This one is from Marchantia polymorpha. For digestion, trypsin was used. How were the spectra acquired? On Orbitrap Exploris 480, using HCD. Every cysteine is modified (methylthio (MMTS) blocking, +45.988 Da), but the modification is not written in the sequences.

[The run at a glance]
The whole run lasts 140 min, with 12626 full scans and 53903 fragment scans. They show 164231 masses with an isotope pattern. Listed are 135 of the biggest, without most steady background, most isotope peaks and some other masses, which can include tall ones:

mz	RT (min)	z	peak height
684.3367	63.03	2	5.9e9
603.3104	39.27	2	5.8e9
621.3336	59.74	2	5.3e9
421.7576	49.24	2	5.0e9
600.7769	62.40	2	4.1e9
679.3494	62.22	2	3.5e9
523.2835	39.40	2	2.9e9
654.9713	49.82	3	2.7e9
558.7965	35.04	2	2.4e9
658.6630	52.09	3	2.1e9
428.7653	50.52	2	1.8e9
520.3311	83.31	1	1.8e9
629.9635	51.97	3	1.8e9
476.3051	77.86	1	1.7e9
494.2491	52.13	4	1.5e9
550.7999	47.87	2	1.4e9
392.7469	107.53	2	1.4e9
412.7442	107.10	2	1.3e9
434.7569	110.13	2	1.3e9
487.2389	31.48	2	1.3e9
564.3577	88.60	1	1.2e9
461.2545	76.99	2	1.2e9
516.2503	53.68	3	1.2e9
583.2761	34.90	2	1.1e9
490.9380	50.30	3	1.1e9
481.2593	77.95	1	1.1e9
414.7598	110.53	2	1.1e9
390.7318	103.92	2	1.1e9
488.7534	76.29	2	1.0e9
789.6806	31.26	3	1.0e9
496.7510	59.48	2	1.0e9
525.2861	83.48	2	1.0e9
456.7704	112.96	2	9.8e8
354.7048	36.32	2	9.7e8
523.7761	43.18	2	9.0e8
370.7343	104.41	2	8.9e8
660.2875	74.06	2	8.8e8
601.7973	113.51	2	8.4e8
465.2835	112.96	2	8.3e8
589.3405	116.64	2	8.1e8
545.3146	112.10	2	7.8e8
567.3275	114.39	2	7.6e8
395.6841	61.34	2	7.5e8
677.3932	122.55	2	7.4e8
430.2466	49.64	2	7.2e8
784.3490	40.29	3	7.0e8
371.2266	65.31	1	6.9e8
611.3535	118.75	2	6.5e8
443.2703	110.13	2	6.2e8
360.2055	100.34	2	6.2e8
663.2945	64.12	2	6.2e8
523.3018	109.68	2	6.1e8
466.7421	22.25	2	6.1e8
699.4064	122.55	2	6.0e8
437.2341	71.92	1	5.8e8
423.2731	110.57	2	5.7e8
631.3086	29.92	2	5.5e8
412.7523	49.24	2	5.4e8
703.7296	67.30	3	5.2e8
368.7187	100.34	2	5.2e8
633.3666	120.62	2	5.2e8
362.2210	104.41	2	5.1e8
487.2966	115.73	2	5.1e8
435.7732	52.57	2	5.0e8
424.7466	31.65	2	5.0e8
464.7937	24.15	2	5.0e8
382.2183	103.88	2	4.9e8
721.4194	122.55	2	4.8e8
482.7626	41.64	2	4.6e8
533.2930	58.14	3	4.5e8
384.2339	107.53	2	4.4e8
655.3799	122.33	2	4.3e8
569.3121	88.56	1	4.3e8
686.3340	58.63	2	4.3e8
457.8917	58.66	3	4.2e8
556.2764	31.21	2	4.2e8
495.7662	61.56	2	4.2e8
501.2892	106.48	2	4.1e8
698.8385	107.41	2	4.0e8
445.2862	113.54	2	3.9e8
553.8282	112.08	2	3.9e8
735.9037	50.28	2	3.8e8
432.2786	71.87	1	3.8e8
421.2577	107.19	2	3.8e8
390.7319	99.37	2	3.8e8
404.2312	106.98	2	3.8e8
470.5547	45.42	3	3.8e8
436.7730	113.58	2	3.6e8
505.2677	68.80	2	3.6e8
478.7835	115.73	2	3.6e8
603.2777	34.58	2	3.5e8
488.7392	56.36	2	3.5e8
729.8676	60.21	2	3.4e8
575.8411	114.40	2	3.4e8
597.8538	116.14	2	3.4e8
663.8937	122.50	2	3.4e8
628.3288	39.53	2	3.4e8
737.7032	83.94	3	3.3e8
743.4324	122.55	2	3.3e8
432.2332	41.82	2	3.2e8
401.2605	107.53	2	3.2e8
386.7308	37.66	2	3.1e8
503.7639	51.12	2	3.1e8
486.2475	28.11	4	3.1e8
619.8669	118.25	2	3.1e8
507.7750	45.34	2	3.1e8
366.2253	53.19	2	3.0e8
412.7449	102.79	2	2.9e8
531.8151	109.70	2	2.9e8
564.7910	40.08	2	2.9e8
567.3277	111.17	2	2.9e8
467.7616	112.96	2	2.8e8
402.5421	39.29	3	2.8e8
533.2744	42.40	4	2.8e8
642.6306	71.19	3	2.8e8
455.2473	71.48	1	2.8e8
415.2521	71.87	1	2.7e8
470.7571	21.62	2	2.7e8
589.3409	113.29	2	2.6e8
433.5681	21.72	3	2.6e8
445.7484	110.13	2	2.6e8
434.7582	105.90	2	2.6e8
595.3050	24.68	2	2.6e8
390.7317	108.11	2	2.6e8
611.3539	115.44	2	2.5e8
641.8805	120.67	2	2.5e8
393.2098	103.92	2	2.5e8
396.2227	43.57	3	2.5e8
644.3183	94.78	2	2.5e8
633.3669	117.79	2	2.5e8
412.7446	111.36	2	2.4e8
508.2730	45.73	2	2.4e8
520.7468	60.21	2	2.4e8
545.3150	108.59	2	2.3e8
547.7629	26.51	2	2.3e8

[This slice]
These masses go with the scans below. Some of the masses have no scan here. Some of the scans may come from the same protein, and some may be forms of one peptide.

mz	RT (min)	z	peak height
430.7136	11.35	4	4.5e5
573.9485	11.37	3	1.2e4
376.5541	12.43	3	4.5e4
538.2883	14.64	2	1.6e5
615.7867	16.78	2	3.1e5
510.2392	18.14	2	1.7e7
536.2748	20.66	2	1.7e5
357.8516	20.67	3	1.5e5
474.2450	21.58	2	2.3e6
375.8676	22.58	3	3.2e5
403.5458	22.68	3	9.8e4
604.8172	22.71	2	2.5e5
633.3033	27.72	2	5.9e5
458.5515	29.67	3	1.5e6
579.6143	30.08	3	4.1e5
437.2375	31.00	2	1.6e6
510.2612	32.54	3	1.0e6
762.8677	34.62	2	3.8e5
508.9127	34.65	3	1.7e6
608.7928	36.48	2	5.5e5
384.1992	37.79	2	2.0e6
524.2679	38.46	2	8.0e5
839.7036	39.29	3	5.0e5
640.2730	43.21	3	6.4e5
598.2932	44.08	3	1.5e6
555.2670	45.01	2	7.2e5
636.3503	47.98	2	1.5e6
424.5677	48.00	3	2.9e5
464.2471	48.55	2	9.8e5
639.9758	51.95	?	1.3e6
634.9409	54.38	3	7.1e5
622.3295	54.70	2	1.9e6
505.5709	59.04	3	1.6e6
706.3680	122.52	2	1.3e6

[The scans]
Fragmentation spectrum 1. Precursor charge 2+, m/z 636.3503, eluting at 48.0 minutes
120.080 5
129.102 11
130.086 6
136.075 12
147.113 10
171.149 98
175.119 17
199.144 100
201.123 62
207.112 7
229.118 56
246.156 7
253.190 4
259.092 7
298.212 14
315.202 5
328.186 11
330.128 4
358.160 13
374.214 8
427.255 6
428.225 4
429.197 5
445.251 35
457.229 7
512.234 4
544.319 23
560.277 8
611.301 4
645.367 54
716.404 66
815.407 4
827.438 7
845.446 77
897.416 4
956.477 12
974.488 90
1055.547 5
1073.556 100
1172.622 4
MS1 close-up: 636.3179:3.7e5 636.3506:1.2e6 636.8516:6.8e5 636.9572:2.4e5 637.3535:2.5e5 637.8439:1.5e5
Marked peaks: 175.119 y(1) +R | 246.156 y(2) +A | 374.214 y(3) +Q | 445.251 y(4) +A | 544.319 y(5) +V | 645.367 y(6) +T | 716.404 y(7) +A | 845.446 y(8) +E | 974.488 y(9) +E | 1073.556 y(10) +V | 1172.622 y(11) +V | 199.144 b(2) +VV | 298.212 b(3) +V | 427.255 b(4) +E | 428.225 y(4)-NH3 | 956.477 y(9)-H2O | 1055.547 y(10)-H2O | 171.149 a(2) | 201.123 int(TV) | 229.118 int(VE) | 259.092 int(EE) | 328.186 int(VVE) | 330.128 int(EEA) | 358.160 int(VEE) | 429.197 int(VEEA) | 457.229 int(VVEE)
Match: VVVEEATVAQAR
ID confidence: secure, 99%

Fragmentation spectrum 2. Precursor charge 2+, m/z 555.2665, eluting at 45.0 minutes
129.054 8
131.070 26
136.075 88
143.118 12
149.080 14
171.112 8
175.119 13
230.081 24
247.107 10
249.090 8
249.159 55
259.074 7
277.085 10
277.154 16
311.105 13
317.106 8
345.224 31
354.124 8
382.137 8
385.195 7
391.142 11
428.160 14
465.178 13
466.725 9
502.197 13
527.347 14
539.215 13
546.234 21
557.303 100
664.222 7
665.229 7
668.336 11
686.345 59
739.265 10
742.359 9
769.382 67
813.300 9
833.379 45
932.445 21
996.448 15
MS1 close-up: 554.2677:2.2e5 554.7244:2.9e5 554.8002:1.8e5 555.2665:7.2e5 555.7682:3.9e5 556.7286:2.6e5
Marked peaks: 175.119 y(1) +R | 345.224 y(3) +VA | 557.303 y(5) +PD | 686.345 y(6) +E | 833.379 y(7) +M[+15.9949] | 996.448 y(8) +Y | 277.154 b(2) +IY | 668.336 y(6)-H2O | 769.382 y(7)-CH4SO | 932.445 y(8)-CH4SO | 249.159 a(2) | 143.118 int(VA-CO) | 171.112 int(VA) | 249.090 int(M[+15.9949]E-CO) | 259.074 int(M[+15.9949]E-H2O) | 277.085 int(M[+15.9949]E) | 311.105 int(YM[+15.9949]) | 136.075 imm. Y
Match: IYM[+15.9949]EPDVAR
ID confidence: secure, 99%

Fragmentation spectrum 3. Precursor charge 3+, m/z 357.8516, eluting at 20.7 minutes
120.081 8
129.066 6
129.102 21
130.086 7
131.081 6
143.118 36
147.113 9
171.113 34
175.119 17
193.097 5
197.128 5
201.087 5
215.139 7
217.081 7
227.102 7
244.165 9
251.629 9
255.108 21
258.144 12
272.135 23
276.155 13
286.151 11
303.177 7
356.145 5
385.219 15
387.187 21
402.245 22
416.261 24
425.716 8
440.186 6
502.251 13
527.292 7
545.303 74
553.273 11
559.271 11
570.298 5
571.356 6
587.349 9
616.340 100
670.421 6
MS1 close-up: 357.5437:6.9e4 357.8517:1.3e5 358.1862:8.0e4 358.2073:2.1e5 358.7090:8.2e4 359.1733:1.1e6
Marked peaks: 147.113 y(1) +K | 276.155 y(2) +E | 502.251 y(4) +PE | 251.629 y(4)++ | 559.271 y(5) +G | 272.135 b(2) +DR | 385.219 b(3) +L | 570.298 b(5) +QG | 129.102 y(1)-H2O | 130.086 y(1)-NH3 | 258.144 y(2)-H2O | 387.187 y(3)-H2O | 255.108 b(2)-NH3 | 553.273 b(5)-NH3 | 356.145 int(PEE)
Match: DRLQGPEEK
ID confidence: secure, 99%

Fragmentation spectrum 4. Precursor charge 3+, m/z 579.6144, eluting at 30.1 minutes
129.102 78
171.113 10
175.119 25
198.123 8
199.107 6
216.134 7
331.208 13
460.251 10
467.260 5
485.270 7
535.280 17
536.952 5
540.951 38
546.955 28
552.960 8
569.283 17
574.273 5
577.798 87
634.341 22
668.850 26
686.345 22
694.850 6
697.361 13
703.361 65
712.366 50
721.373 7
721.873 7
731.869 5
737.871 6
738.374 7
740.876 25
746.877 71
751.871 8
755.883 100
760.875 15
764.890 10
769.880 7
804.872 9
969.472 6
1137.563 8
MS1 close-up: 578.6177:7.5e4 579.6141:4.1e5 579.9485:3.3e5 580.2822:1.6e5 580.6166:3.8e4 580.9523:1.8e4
Marked peaks: 175.119 y(1) +R | 331.208 y(3) +GV | 460.251 y(4) +E | 686.345 y(6) +PE | 577.798 y(11)++ | 634.341 y(12)++ +L | 804.872 y(15)++ +SSS[+79.9663] | 216.134 b(2) +KS | 969.472 y(9)-NH3 | 1137.563 y(11)-NH3 | 569.283 y(11)-NH3++ | 668.850 y(13)-H3PO4++ | 712.366 y(14)-H3PO4++ | 755.883 y(15)-H3PO4++ | 198.123 b(2)-H2O | 199.107 b(2)-NH3 | 485.270 b(5)-H3PO4 | 546.955 parent-H3PO4+++
Match: KSSS[+79.9663]LPASGRPEEGVR
ID confidence: probable, 90%
Could also be: KSS[+79.9663]SLPASGRPEEGVR [outside chance, 5%]

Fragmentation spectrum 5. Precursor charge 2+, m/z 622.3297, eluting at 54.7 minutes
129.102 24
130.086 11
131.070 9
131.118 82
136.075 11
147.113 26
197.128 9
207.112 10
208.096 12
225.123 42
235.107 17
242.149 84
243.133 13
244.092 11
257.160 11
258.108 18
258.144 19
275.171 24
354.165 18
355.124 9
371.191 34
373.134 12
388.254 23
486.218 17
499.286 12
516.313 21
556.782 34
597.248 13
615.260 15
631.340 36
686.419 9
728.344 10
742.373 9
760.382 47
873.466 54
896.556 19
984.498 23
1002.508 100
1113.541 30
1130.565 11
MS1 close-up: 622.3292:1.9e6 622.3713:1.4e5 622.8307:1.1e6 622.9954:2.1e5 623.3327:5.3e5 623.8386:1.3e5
Marked peaks: 147.113 y(1) +K | 275.171 y(2) +Q | 388.254 y(3) +L | 516.313 y(4) +Q | 631.340 y(5) +D | 760.382 y(6) +E | 873.466 y(7) +L | 1002.508 y(8) +E | 1130.565 y(9) +Q | 242.149 b(2) +IQ | 371.191 b(3) +E | 728.344 b(6) +LED | 129.102 y(1)-H2O | 130.086 y(1)-NH3 | 257.160 y(2)-H2O | 258.144 y(2)-NH3 | 499.286 y(4)-NH3 | 742.373 y(6)-H2O | 984.498 y(8)-H2O | 1113.541 y(9)-NH3 | 556.782 y(9)-H2O++ | 225.123 b(2)-NH3 | 354.165 b(3)-NH3 | 243.133 int(EL) | 244.092 int(DQ) | 258.108 int(QE) | 355.124 int(EDQ-H2O) | 373.134 int(EDQ) | 486.218 int(LEDQ)
Match: IQELEDQLQK
ID confidence: secure, 99%

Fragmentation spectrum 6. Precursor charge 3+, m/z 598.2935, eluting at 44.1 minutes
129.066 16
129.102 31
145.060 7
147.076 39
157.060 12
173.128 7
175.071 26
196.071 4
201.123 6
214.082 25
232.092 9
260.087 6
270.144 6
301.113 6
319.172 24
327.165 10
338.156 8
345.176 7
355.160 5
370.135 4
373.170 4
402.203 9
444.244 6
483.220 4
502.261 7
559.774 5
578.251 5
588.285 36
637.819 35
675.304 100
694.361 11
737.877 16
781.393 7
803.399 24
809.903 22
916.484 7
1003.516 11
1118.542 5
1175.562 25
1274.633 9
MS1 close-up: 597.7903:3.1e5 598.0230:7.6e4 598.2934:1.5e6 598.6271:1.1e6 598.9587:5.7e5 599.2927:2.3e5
Marked peaks: 319.172 y(3) +GSR | 578.251 y(6) +GSD | 675.304 y(7) +P | 338.156 y(7)++ | 803.399 y(8) +K | 402.203 y(8)++ | 916.484 y(9) +I | 1003.516 y(10) +S | 502.261 y(10)++ | 1118.542 y(11) +D | 559.774 y(11)++ | 1175.562 y(12) +G | 588.285 y(12)++ | 1274.633 y(13) +V | 637.819 y(13)++ | 694.361 y(14)++ +L | 737.877 y(15)++ +S | 781.393 y(16)++ +S | 809.903 y(17)++ +G | 175.071 b(2) +SS | 232.092 b(3) +G | 157.060 b(2)-H2O | 214.082 b(3)-H2O | 301.113 b(4)-H2O | 147.076 a(2) | 145.060 int(SG) | 173.128 int(SL-CO) | 201.123 int(SL) | 260.087 int(GDS) | 345.176 int(GSSL) | 373.170 int(GDSI) | 444.244 int(DSIK)
Match: SSGSSLVGDSIKPGSDGSR
ID confidence: secure, 99%

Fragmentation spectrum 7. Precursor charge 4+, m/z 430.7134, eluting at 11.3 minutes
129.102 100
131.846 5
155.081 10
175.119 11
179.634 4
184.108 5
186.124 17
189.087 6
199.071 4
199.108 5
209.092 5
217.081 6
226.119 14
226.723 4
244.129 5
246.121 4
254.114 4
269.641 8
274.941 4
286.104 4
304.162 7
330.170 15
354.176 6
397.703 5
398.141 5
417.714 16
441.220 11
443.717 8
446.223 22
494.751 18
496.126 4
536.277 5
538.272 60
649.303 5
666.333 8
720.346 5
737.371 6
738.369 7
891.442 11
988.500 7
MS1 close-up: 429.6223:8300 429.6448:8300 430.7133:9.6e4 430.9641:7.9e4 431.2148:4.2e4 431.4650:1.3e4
Marked peaks: 175.119 y(1) +R | 304.162 y(2) +E | 441.220 y(3) +H | 538.272 y(4) +P | 269.641 y(4)++ | 666.333 y(5) +Q | 737.371 y(6) +A | 417.714 y(7)++ +P | 891.442 y(8) +G | 446.223 y(8)++ | 988.500 y(9) +P | 494.751 y(9)++ | 330.170 y(9)+++ | 244.129 b(2) +DK | 443.717 b(9)++ | 649.303 y(5)-NH3 | 720.346 y(6)-NH3 | 226.119 b(2)-H2O | 155.081 int(PG) | 186.124 int(GK) | 189.087 int(TS) | 199.071 int(DT-H2O) | 217.081 int(DT) | 354.176 int(GPAQ)
Match: DKDTSGKPGPAQPHER
ID confidence: secure, 98%

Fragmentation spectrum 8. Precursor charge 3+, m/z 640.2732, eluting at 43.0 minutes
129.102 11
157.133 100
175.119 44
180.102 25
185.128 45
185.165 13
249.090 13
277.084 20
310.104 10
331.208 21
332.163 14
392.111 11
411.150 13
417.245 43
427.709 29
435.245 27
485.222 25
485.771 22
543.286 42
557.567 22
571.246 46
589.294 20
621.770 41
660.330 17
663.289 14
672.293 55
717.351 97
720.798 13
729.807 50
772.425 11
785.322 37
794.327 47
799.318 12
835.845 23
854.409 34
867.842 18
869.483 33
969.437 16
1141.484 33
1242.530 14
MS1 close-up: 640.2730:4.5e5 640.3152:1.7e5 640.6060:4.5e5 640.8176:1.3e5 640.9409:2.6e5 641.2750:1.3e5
Marked peaks: 175.119 y(1) +R | 417.245 y(3) +LE | 589.294 y(5) +GD | 660.330 y(6) +A | 717.351 y(7) +G | 854.409 y(8) +H | 427.709 y(8)++ | 969.437 y(9) +D | 485.222 y(9)++ | 1141.484 y(11) +GD | 571.246 y(11)++ | 1242.530 y(12) +T | 621.770 y(12)++ | 672.293 y(13)++ +T | 729.807 y(14)++ +D | 794.327 y(15)++ +E | 867.842 y(16)++ +M[+15.9949] | 185.128 b(2) +AL | 332.163 b(3) +M[+15.9949] | 663.289 y(13)-H2O++ | 720.798 y(14)-H2O++ | 785.322 y(15)-H2O++ | 835.845 y(16)-CH4SO++ | 799.318 b(16)-H2O++ | 157.133 a(2) | 249.090 int(M[+15.9949]E-CO) | 277.084 int(M[+15.9949]E) | 392.111 int(M[+15.9949]ED)
Match: ALM[+15.9949]EDTTGDDHGAGDLER
ID confidence: secure, 99%

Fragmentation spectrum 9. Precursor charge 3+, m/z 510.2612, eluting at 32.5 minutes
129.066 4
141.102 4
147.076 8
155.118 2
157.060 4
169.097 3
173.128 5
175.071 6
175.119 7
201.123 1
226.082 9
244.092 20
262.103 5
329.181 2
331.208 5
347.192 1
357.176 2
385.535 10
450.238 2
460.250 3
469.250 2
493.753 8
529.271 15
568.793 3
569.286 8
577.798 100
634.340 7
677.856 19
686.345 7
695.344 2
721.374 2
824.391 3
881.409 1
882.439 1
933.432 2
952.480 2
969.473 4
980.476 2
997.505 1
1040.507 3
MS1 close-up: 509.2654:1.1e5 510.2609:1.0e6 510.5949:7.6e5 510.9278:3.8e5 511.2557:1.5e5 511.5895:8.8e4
Compared with scan 4, this peptide measures about 208.06 Da lighter. Shared peaks include that scan's y(1), y(3), y(4), y(6), y(11)++ and y(12)++.
Marked peaks: 175.119 y(1) +R | 331.208 y(3) +GV | 460.250 y(4) +E | 686.345 y(6) +PE | 450.238 y(8)++ +GR | 493.753 y(9)++ +S | 529.271 y(10)++ +A | 577.798 y(11)++ +P | 634.340 y(12)++ +L | 677.856 y(13)++ +S | 721.374 y(14)++ +S | 175.071 b(2) +SS | 262.103 b(3) +S | 882.439 y(8)-NH3 | 969.473 y(9)-NH3 | 1040.507 y(10)-NH3 | 568.793 y(11)-H2O++ | 569.286 y(11)-NH3++ | 157.060 b(2)-H2O | 244.092 b(3)-H2O | 357.176 b(4)-H2O | 147.076 a(2) | 141.102 int(PA-CO) | 169.097 int(PA) | 173.128 int(SL-CO) | 201.123 int(SL) | 469.250 int(PASGR)
Match: SSSLPASGRPEEGVR
ID confidence: secure, 99%

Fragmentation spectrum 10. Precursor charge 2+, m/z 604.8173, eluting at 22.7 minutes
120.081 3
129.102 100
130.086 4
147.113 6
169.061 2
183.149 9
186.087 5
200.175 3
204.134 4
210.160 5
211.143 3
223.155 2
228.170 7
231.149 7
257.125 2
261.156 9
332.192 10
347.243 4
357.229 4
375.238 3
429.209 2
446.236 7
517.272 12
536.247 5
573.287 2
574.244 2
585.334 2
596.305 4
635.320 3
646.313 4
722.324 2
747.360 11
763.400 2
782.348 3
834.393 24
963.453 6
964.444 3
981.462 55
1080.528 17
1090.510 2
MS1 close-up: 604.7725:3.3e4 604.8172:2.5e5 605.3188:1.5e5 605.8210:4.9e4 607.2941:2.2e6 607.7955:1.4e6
Marked peaks: 147.113 y(1) +K | 204.134 y(2) +G | 261.156 y(3) +G | 332.192 y(4) +A | 446.236 y(5) +N | 517.272 y(6) +A | 646.313 y(7) +E | 747.360 y(8) +T | 834.393 y(9) +S | 981.462 y(10) +F | 1080.528 y(11) +V | 228.170 b(2) +KV | 375.238 b(3) +F | 763.400 b(7) | 129.102 y(1)-H2O | 130.086 y(1)-NH3 | 429.209 y(5)-NH3 | 963.453 y(10)-H2O | 964.444 y(10)-NH3 | 210.160 b(2)-H2O | 211.143 b(2)-NH3 | 357.229 b(3)-H2O | 200.175 a(2) | 347.243 a(3) | 596.305 parent-NH3++ | 186.087 int(AN) | 257.125 int(ANA) | 120.081 imm. F
Match: KVFSTEANAGGK
ID confidence: secure, 99%

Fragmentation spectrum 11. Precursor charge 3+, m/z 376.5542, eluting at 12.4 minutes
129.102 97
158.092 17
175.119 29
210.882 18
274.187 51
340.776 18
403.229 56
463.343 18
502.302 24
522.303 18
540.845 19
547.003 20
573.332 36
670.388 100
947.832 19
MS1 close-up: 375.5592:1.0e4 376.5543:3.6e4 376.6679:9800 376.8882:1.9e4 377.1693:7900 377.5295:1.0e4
Marked peaks: 175.119 y(1) +R | 274.187 y(2) +V | 403.229 y(3) +E | 502.302 y(4) +V | 573.332 y(5) +A | 670.388 y(6) +P | 158.092 y(1)-NH3
Match: SNKKPAVEVR
ID confidence: secure, 98%

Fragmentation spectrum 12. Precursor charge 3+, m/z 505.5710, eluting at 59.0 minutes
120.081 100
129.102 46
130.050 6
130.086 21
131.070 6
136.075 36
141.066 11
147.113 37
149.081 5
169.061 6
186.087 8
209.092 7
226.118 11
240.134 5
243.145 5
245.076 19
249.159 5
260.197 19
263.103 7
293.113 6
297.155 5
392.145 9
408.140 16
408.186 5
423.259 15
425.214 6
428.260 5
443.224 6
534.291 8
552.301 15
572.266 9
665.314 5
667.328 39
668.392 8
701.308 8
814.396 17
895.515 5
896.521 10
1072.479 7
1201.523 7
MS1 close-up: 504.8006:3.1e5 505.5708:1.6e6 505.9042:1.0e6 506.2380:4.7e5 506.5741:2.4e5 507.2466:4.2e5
Marked peaks: 147.113 y(1) +K | 260.197 y(2) +I | 423.259 y(3) +Y | 552.301 y(4) +E | 667.328 y(5) +D | 814.396 y(6) +F | 1072.479 y(8) +EE | 1201.523 y(9) +E | 665.314 y(10)++ +K | 186.087 b(2) +AN | 443.224 b(4) +KE | 572.266 b(5) +E | 701.308 b(6) +E | 129.102 y(1)-H2O | 130.086 y(1)-NH3 | 534.291 y(4)-H2O | 169.061 b(2)-NH3 | 297.155 b(3)-NH3 | 149.081 b(3)-NH3++ | 425.214 b(4)-H2O | 243.145 int(NK) | 245.076 int(DE) | 263.103 int(FD) | 293.113 int(EY) | 392.145 int(EFD) | 408.140 int(DEY) | 120.081 imm. F | 136.075 imm. Y
Match: ANKEEEFDEYIK
ID confidence: secure, 99%

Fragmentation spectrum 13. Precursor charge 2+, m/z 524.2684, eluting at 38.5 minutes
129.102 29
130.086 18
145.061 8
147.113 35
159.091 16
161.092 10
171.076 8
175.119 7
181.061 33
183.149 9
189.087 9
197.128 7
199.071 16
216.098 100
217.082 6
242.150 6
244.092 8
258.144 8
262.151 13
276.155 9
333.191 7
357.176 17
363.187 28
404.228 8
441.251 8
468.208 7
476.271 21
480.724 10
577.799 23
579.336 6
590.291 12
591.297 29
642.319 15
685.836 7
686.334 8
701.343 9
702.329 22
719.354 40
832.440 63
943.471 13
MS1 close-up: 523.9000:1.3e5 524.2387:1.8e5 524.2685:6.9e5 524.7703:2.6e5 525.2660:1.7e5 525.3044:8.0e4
Marked peaks: 147.113 y(1) +K | 276.155 y(2) +E | 363.187 y(3) +S | 476.271 y(4) +L | 591.297 y(5) +D | 719.354 y(6) +Q | 832.440 y(7) +I | 216.098 b(2) +SQ | 129.102 y(1)-H2O | 130.086 y(1)-NH3 | 258.144 y(2)-H2O | 701.343 y(6)-H2O | 702.329 y(6)-NH3 | 943.471 y(8)-NH3 | 199.071 b(2)-NH3 | 189.087 int(SE-CO) | 217.082 int(SE) | 242.150 int(QI) | 244.092 int(QD) | 357.176 int(IQD)
Match: SQIQDLSEK
ID confidence: secure, 99%

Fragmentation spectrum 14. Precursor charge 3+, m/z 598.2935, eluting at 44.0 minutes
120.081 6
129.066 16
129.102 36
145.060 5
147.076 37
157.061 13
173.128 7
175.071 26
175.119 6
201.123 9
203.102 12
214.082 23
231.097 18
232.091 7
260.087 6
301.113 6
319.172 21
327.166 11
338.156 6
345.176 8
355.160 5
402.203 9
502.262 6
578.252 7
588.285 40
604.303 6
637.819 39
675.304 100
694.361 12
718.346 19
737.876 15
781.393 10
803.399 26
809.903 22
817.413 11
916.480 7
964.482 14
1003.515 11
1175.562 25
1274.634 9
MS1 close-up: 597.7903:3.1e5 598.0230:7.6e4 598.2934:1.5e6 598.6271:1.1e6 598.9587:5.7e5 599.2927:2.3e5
The same precursor as scan 6 and at about the same time. Shared peaks include that scan's y(12), y(12)++, y(13), y(13)++, y(14)++, y(15)++, y(16)++ and y(17)++.
Marked peaks: 175.119 y(1) +R | 319.172 y(3) +GS | 578.252 y(6) +GSD | 675.304 y(7) +P | 338.156 y(7)++ | 803.399 y(8) +K | 402.203 y(8)++ | 916.480 y(9) +I | 1003.515 y(10) +S | 502.262 y(10)++ | 1175.562 y(12) +GD | 588.285 y(12)++ | 1274.634 y(13) +V | 637.819 y(13)++ | 694.361 y(14)++ +L | 737.876 y(15)++ +S | 781.393 y(16)++ +S | 809.903 y(17)++ +G | 175.071 b(2) +SS | 232.091 b(3) +G | 157.061 b(2)-H2O | 214.082 b(3)-H2O | 301.113 b(4)-H2O | 147.076 a(2) | 145.060 int(SG) | 173.128 int(SL-CO) | 201.123 int(SL) | 260.087 int(GDS) | 345.176 int(GSSL)
Match: SSGSSLVGDSIKPGSDGSR
ID confidence: secure, 99%

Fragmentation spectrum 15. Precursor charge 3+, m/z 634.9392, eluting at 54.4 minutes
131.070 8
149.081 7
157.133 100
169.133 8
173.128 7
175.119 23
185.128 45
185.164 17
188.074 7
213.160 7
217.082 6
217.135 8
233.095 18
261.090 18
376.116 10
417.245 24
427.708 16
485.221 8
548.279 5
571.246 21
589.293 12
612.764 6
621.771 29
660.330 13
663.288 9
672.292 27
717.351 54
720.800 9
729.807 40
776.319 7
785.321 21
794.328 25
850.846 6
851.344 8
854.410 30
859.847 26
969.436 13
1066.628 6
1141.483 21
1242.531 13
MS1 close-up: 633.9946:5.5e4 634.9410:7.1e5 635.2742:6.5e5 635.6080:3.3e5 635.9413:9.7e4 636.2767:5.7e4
Against scan 8, the neutral mass is about 16.00 Da lighter. Shared peaks include that scan's y(9)++, y(11), y(11)++, y(12), y(12)++, y(13)++, y(14)++ and y(15)++. Shifted by that mass, divided by the ion's charge: that scan's y(16)++ to 859.847.
Marked peaks: 175.119 y(1) +R | 417.245 y(3) +LE | 589.293 y(5) +GD | 660.330 y(6) +A | 717.351 y(7) +G | 854.410 y(8) +H | 427.708 y(8)++ | 969.436 y(9) +D | 485.221 y(9)++ | 1141.483 y(11) +GD | 571.246 y(11)++ | 1242.531 y(12) +T | 621.771 y(12)++ | 672.292 y(13)++ +T | 729.807 y(14)++ +D | 794.328 y(15)++ +E | 859.847 y(16)++ +M | 185.128 b(2) +AL | 612.764 y(12)-H2O++ | 663.288 y(13)-H2O++ | 720.800 y(14)-H2O++ | 785.321 y(15)-H2O++ | 850.846 y(16)-H2O++ | 157.133 a(2) | 217.082 int(DT) | 233.095 int(ME-CO) | 261.090 int(ME) | 376.116 int(MED) | 851.344 y(16)-H2O++ isotope
Match: ALMEDTTGDDHGAGDLER
ID confidence: secure, 99%

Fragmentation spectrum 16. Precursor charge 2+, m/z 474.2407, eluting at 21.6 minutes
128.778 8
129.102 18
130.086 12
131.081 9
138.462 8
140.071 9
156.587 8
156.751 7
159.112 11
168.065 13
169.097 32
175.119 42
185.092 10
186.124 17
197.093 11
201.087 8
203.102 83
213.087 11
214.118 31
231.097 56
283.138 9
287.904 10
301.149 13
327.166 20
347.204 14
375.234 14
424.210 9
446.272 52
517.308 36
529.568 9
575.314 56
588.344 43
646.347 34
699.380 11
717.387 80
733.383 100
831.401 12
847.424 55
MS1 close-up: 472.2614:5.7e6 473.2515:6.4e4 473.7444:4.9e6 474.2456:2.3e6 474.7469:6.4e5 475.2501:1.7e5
Marked peaks: 175.119 y(1) +R | 347.204 y(3) +AT | 446.272 y(4) +V | 517.308 y(5) +A | 588.344 y(6) +A | 717.387 y(7) +E | 231.097 b(2) +TE | 699.380 y(7)-H2O | 213.087 b(2)-H2O | 203.102 a(2) | 201.087 int(EA)
Match: TEEAAVATR
ID confidence: secure, 99%

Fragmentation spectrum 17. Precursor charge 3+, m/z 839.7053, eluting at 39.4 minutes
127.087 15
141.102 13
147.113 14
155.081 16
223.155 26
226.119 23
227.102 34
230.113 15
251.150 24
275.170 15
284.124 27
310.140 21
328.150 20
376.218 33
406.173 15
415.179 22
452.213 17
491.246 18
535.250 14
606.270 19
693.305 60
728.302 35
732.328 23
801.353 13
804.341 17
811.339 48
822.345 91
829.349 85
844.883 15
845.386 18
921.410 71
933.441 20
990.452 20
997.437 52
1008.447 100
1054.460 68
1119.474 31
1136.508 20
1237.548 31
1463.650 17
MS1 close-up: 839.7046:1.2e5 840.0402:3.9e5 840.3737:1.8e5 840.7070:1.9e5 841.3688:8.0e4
Marked peaks: 147.113 y(1) +K | 275.170 y(2) +Q | 376.218 y(3) +T | 491.246 y(4) +D | 606.270 y(5) +D | 693.305 y(6) +S | 822.345 y(7) +E | 921.410 y(8) +V | 1008.447 y(9) +S | 1136.508 y(10) +Q | 1237.548 y(11) +T | 1463.650 y(13) +PE | 732.328 y(13)++ | 844.883 y(16)++ +PAG | 251.150 b(2) +HI | 728.302 b(6) | 829.349 b(7) +T | 415.179 b(7)++ | 997.437 b(9) +PA | 1054.460 b(10) +G | 804.341 y(7)-H2O | 1119.474 y(10)-NH3 | 811.339 b(7)-H2O | 406.173 b(7)-H2O++ | 933.441 b(9)-CH4SO | 223.155 a(2) | 801.353 a(7) | 127.087 int(GP-CO) | 155.081 int(GP) | 226.119 int(PAG) | 227.102 int(PE) | 230.113 int(TQ) | 284.124 int(GPE) | 310.140 int(PET-H2O) | 328.150 int(PET) | 452.213 int(PAGPE) | 845.386 y(16)++ isotope
Match: HIEM[+15.9949]SNTPAGPETQSVESDDTQK
ID confidence: secure, 99%

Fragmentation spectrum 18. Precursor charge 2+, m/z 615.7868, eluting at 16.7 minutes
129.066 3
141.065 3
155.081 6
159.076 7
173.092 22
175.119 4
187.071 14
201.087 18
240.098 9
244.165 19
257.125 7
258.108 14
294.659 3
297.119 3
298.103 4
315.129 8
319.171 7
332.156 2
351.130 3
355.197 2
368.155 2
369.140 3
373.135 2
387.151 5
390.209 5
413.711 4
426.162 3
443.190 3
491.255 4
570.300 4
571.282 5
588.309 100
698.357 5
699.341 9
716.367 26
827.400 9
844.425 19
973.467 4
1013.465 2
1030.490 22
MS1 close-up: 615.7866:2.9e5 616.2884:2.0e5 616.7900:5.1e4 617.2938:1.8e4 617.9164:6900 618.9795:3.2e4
Marked peaks: 175.119 y(1) +R | 319.171 y(3) +GS | 390.209 y(4) +A | 491.255 y(5) +T | 588.309 y(6) +P | 294.659 y(6)++ | 716.367 y(7) +Q | 844.425 y(8) +Q | 973.467 y(9) +E | 1030.490 y(10) +G | 201.087 b(2) +AE | 258.108 b(3) +G | 387.151 b(4) +E | 570.300 y(6)-H2O | 571.282 y(6)-NH3 | 698.357 y(7)-H2O | 699.341 y(7)-NH3 | 827.400 y(8)-NH3 | 413.711 y(8)-H2O++ | 1013.465 y(10)-NH3 | 240.098 b(3)-H2O | 369.140 b(4)-H2O | 173.092 a(2) | 129.066 int(AG) | 159.076 int(EG-CO) | 187.071 int(EG) | 257.125 int(QQ) | 297.119 int(GEQ-H2O) | 315.129 int(GEQ) | 443.190 int(GEQQ)
Match: AEGEQQPTAGSR
ID confidence: secure, 99%

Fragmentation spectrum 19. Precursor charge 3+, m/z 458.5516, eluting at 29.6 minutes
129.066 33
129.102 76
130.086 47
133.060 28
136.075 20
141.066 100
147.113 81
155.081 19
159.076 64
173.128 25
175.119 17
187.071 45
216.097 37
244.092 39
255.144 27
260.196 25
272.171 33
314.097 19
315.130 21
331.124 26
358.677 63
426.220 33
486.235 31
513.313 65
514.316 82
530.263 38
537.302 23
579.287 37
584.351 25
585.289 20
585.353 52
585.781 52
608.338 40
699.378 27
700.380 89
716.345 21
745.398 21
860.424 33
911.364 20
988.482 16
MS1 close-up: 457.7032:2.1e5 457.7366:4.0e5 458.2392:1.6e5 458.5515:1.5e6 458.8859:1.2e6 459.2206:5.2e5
Marked peaks: 147.113 y(1) +K | 260.196 y(2) +L | 537.302 y(4) +YN | 608.338 y(5) +A | 745.398 y(6) +H | 860.424 y(7) +D | 988.482 y(8) +Q | 530.263 y(9)++ +A | 187.071 b(2) +AD | 315.130 b(3) +Q | 129.102 y(1)-H2O | 130.086 y(1)-NH3 | 486.235 y(8)-NH3++ | 585.289 y(10)-H2O++ | 585.781 y(10)-NH3++ | 159.076 a(2) | 136.075 imm. Y
Match: ADQAQDHAYNLK
ID confidence: secure, 99%

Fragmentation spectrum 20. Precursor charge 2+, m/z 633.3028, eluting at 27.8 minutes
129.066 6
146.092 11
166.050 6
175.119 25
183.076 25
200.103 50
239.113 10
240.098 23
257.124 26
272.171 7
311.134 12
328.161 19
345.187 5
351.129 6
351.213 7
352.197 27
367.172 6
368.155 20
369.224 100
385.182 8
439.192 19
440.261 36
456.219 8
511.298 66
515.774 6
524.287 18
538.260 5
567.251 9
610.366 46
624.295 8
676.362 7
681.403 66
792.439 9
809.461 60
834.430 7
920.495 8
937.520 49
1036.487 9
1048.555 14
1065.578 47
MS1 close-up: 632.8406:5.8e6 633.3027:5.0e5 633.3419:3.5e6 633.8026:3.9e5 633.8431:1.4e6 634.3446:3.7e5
Marked peaks: 175.119 y(1) +R | 676.362 y(6) | 834.430 y(8) +GT | 1036.487 y(10) +SD | 624.295 parent-H2O++
Match: QTSDGTSTVVDR
ID confidence: favoured, 65%

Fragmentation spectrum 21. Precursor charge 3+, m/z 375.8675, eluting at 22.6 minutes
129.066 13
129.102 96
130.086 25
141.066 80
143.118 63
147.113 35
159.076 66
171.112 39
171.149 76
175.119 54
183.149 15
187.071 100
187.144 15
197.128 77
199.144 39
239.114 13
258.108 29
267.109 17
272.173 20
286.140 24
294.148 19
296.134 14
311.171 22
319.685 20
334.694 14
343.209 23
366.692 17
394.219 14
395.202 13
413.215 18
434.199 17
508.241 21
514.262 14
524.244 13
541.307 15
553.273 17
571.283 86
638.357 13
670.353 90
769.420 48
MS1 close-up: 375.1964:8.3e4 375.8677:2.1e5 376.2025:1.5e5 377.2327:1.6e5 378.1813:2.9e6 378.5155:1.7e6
Marked peaks: 147.113 y(1) +K | 413.215 y(3) +HE | 514.262 y(4) +T | 571.283 y(5) +G | 670.353 y(6) +V | 769.420 y(7) +V | 187.071 b(2) +AD | 258.108 b(3) +A | 129.102 y(1)-H2O | 130.086 y(1)-NH3 | 395.202 y(3)-H2O | 553.273 y(5)-H2O | 159.076 a(2) | 286.140 int(DAV) | 296.134 int(GTH)
Match: ADAVVVGTHEK
ID confidence: secure, 99%

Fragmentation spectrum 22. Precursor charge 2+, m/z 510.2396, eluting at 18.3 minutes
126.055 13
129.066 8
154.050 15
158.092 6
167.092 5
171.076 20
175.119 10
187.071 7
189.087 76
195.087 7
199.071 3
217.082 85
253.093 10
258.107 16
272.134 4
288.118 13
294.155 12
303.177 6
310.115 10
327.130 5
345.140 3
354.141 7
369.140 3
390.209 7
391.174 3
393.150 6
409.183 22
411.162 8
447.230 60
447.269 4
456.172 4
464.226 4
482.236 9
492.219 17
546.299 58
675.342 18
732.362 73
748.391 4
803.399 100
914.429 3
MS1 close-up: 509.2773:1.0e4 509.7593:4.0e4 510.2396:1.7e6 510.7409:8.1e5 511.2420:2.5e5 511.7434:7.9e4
Marked peaks: 175.119 y(1) +R | 303.177 y(3) +GA | 390.209 y(4) +S | 447.230 y(5) +G | 546.299 y(6) +V | 675.342 y(7) +E | 732.362 y(8) +G | 803.399 y(9) +A | 217.082 b(2) +SE | 288.118 b(3) +A | 345.140 b(4) +G | 158.092 y(1)-NH3 | 914.429 y(10)-H2O | 199.071 b(2)-H2O | 327.130 b(4)-H2O | 456.172 b(5)-H2O | 189.087 a(2) | 129.066 int(AG) | 187.071 int(GE) | 258.107 int(EAG)
Match: SEAGEVGSGAR
ID confidence: secure, 99%

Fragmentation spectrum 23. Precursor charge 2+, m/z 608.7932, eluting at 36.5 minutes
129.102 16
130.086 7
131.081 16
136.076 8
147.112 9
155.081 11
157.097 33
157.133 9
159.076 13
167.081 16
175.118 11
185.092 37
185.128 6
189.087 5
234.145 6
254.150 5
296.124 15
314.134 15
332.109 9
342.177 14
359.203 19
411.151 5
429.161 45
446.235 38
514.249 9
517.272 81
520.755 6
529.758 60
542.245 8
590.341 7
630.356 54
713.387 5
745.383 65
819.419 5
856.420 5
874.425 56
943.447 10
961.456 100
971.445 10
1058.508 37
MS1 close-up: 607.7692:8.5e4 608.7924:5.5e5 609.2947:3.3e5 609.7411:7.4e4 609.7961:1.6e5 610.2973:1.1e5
Marked peaks: 175.118 y(1) +R | 359.203 y(3) +PS | 446.235 y(4) +S | 517.272 y(5) +A | 630.356 y(6) +I | 745.383 y(7) +D | 874.425 y(8) +E | 961.456 y(9) +S | 1058.508 y(10) +P | 529.758 y(10)++ | 159.076 b(2) +AS | 342.177 y(3)-NH3 | 856.420 y(8)-H2O | 943.447 y(9)-H2O | 520.755 y(10)-H2O++ | 131.081 a(2) | 157.097 int(SP-CO) | 157.133 int(IA-CO) | 167.081 int(SP-H2O) | 185.092 int(SP) | 185.128 int(IA) | 296.124 int(PSE-H2O) | 314.134 int(PSE) | 332.109 int(SED) | 429.161 int(PSED) | 542.245 int(PSEDI)
Match: ASPSEDIASPSR
ID confidence: secure, 99%

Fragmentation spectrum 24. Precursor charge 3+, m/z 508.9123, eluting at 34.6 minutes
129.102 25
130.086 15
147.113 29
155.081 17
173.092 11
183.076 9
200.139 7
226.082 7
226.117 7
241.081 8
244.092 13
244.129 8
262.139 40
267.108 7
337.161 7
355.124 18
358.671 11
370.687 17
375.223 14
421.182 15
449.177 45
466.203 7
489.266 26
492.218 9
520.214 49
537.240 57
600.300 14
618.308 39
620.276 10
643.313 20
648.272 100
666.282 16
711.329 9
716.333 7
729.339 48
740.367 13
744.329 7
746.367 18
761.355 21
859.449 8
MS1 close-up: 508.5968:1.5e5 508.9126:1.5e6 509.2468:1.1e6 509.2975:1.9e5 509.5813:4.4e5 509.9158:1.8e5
Marked peaks: 147.113 y(1) +K | 262.139 y(2) +D | 375.223 y(3) +L | 489.266 y(4) +N | 618.308 y(5) +E | 746.367 y(6) +Q | 859.449 y(7) +L | 666.282 b(6) | 129.102 y(1)-H2O | 130.086 y(1)-NH3 | 244.129 y(2)-H2O | 600.300 y(5)-H2O | 729.339 y(6)-NH3 | 183.076 b(2)-H2O | 449.177 b(4)-H2O | 520.214 b(5)-H2O | 648.272 b(6)-H2O | 761.355 b(7)-H2O | 173.092 a(2) | 226.082 int(EN-H2O) | 244.092 int(EN) | 267.108 int(EH) | 337.161 int(HAQ) | 466.203 int(EHAQ)
Match: EAEHAQLQENLDK
ID confidence: secure, 99%

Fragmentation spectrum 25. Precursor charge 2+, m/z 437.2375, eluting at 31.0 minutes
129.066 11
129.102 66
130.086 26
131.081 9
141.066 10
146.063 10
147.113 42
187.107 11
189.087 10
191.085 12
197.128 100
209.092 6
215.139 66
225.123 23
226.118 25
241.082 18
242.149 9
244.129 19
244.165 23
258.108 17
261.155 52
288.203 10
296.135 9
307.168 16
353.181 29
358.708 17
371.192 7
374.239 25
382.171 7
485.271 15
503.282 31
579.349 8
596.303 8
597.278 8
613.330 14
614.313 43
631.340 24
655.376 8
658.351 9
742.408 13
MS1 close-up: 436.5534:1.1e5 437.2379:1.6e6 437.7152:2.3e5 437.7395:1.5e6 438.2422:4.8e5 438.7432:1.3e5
Marked peaks: 147.113 y(1) +K | 261.155 y(2) +N | 374.239 y(3) +L | 503.282 y(4) +E | 631.340 y(5) +Q | 371.192 b(3) +ELQ | 129.102 y(1)-H2O | 130.086 y(1)-NH3 | 244.129 y(2)-NH3 | 485.271 y(4)-H2O | 614.313 y(5)-NH3 | 307.168 y(5)-H2O++ | 225.123 b(2)-H2O | 353.181 b(3)-H2O | 215.139 a(2) | 242.149 int(LQ) | 258.108 int(QE)
Match: ELQELNK
ID confidence: secure, 99%

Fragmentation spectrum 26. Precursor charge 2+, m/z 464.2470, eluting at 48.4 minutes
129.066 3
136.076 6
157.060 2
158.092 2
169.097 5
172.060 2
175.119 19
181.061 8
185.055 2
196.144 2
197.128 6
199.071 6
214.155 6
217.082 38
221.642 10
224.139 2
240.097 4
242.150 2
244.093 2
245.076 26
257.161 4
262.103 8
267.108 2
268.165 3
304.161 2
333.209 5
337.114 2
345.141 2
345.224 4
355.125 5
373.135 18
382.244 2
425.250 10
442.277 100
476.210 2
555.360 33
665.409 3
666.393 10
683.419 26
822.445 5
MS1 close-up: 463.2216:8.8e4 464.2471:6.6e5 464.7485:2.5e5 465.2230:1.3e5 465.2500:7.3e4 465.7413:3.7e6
Marked peaks: 175.119 y(1) +R | 345.224 y(3) +AV | 442.277 y(4) +P | 221.642 y(4)++ | 555.360 y(5) +L | 683.419 y(6) +Q | 245.076 b(2) +DE | 373.135 b(3) +Q | 158.092 y(1)-NH3 | 257.161 y(2)-NH3 | 425.250 y(4)-NH3 | 666.393 y(6)-NH3 | 355.125 b(3)-H2O | 217.082 a(2) | 345.141 a(3) | 169.097 int(PA) | 214.155 int(QL-CO) | 242.150 int(QL) | 268.165 int(PAV)
Match: DEQLPAVR
ID confidence: secure, 99%

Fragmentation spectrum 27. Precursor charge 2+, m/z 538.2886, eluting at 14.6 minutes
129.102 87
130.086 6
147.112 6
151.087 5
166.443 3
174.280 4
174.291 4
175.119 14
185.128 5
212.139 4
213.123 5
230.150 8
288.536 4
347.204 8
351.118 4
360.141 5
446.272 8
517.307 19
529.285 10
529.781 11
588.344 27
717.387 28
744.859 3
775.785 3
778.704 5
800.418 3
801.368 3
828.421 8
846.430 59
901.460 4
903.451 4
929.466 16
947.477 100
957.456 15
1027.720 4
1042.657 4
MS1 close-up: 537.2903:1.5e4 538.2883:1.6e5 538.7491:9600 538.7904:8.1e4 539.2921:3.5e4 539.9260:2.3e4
Relative to scan 16, the neutral mass is about 128.10 Da heavier. Recurring here: that scan's y(1), y(3), y(4), y(5), y(6) and y(7).
Marked peaks: 175.119 y(1) +R | 347.204 y(3) +AT | 446.272 y(4) +V | 517.307 y(5) +A | 588.344 y(6) +A | 717.387 y(7) +E | 846.430 y(8) +E | 947.477 y(9) +T | 230.150 b(2) +KT | 800.418 b(8) | 901.460 b(9) +T | 828.421 y(8)-H2O | 929.466 y(9)-H2O | 212.139 b(2)-H2O | 213.123 b(2)-NH3 | 529.285 parent-H2O++ | 529.781 parent-NH3++ | 360.141 int(TEE)
Match: KTEEAAVATR
ID confidence: secure, 99%

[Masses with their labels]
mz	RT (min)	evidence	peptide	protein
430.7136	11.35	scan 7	DKDTSGKPGPAQPHER	Uncharacterized protein (A0AAF6B6I5)
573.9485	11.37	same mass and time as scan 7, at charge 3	DKDTSGKPGPAQPHER	Uncharacterized protein (A0AAF6B6I5)
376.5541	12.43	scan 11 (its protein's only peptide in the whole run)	SNKKPAVEVR	RRM domain-containing protein (A0A176W8B6) (rests on one peptide)
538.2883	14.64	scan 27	KTEEAAVATR	Kinesin motor domain-containing protein (A0AAF6ALA4)
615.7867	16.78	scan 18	AEGEQQPTAGSR	Uncharacterized protein (A0AAF6B6I5)
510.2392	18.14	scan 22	SEAGEVGSGAR	Uncharacterized protein (A0AAF6B6I5)
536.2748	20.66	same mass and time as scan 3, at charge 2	DRLQGPEEK	Uncharacterized protein (A0AAF6B6I5)
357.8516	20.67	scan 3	DRLQGPEEK	Uncharacterized protein (A0AAF6B6I5)
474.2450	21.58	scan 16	TEEAAVATR	Kinesin motor domain-containing protein (A0AAF6ALA4)
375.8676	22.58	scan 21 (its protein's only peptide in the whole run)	ADAVVVGTHEK	UspA domain-containing protein (A0A176W8X8) (rests on one peptide)
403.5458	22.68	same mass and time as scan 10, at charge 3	KVFSTEANAGGK	Uncharacterized protein (A0AAF6B6I5)
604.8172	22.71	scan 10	KVFSTEANAGGK	Uncharacterized protein (A0AAF6B6I5)
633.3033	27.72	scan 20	QTSDGTSTVVDR (uncertain)	Uncharacterized protein (A0AAF6B6I5), if the peptide is right
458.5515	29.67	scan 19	ADQAQDHAYNLK	Uncharacterized protein (A0AAF6BGG7)
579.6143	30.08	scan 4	KSSS[+79.9663]LPASGRPEEGVR (site uncertain)	Uncharacterized protein (A0AAF6B6I5)
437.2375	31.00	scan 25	ELQELNK	Kinesin motor domain-containing protein (A0AAF6ALA4)
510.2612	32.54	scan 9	SSSLPASGRPEEGVR	Uncharacterized protein (A0AAF6B6I5)
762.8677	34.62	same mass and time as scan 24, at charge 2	EAEHAQLQENLDK	Kinesin motor domain-containing protein (A0AAF6ALA4)
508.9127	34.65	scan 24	EAEHAQLQENLDK	Kinesin motor domain-containing protein (A0AAF6ALA4)
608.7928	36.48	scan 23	ASPSEDIASPSR	Uncharacterized protein (A0AAF6B6I5)
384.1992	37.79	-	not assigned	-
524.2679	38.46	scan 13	SQIQDLSEK	Kinesin motor domain-containing protein (A0AAF6ALA4)
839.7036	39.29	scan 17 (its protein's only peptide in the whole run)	HIEM[+15.9949]SNTPAGPETQSVESDDTQK	MLO (rests on one peptide)
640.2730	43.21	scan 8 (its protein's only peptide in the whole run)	ALM[+15.9949]EDTTGDDHGAGDLER	Maltose excess protein 1-like, chloroplastic (A0A176W0U9) (rests on one peptide)
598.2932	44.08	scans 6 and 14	SSGSSLVGDSIKPGSDGSR	Uncharacterized protein (A0AAF6B6I5)
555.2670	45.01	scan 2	IYM[+15.9949]EPDVAR	Uncharacterized protein (A0AAF6B6I5)
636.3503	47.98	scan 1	VVVEEATVAQAR	Uncharacterized protein (A0AAF6B6I5)
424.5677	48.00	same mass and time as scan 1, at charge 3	VVVEEATVAQAR	Uncharacterized protein (A0AAF6B6I5)
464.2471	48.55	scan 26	DEQLPAVR	Uncharacterized protein (A0AAF6B6I5)
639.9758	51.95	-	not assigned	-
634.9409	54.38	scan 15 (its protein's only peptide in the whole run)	ALMEDTTGDDHGAGDLER	Maltose excess protein 1-like, chloroplastic (A0A176W0U9) (rests on one peptide)
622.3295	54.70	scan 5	IQELEDQLQK	Kinesin motor domain-containing protein (A0AAF6ALA4)
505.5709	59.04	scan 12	ANKEEEFDEYIK	Uncharacterized protein (A0AAF6B6I5)
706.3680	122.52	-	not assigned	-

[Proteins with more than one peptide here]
- Scans 1, 2, 3, 4, 6, 7, 9, 10, 12, 14, 18, 22, 23 and 26: 13 peptides of Uncharacterized protein (Mp_4g05080, A0AAF6B6I5). These scans cover residues 515-526, 691-718, 842-861, 905-916, 923-938, 1086-1101, 1183-1194, 1408-1419 and 1452-1471 of its 1693 residues. Scan 20 may belong here too.
- Scans 5, 13, 16, 24, 25 and 27: 6 peptides of Kinesin motor domain-containing protein (Mp_1g03990, A0AAF6ALA4). These scans cover residues 458-466, 512-521, 583-602 and 774-783 of its 1119 residues.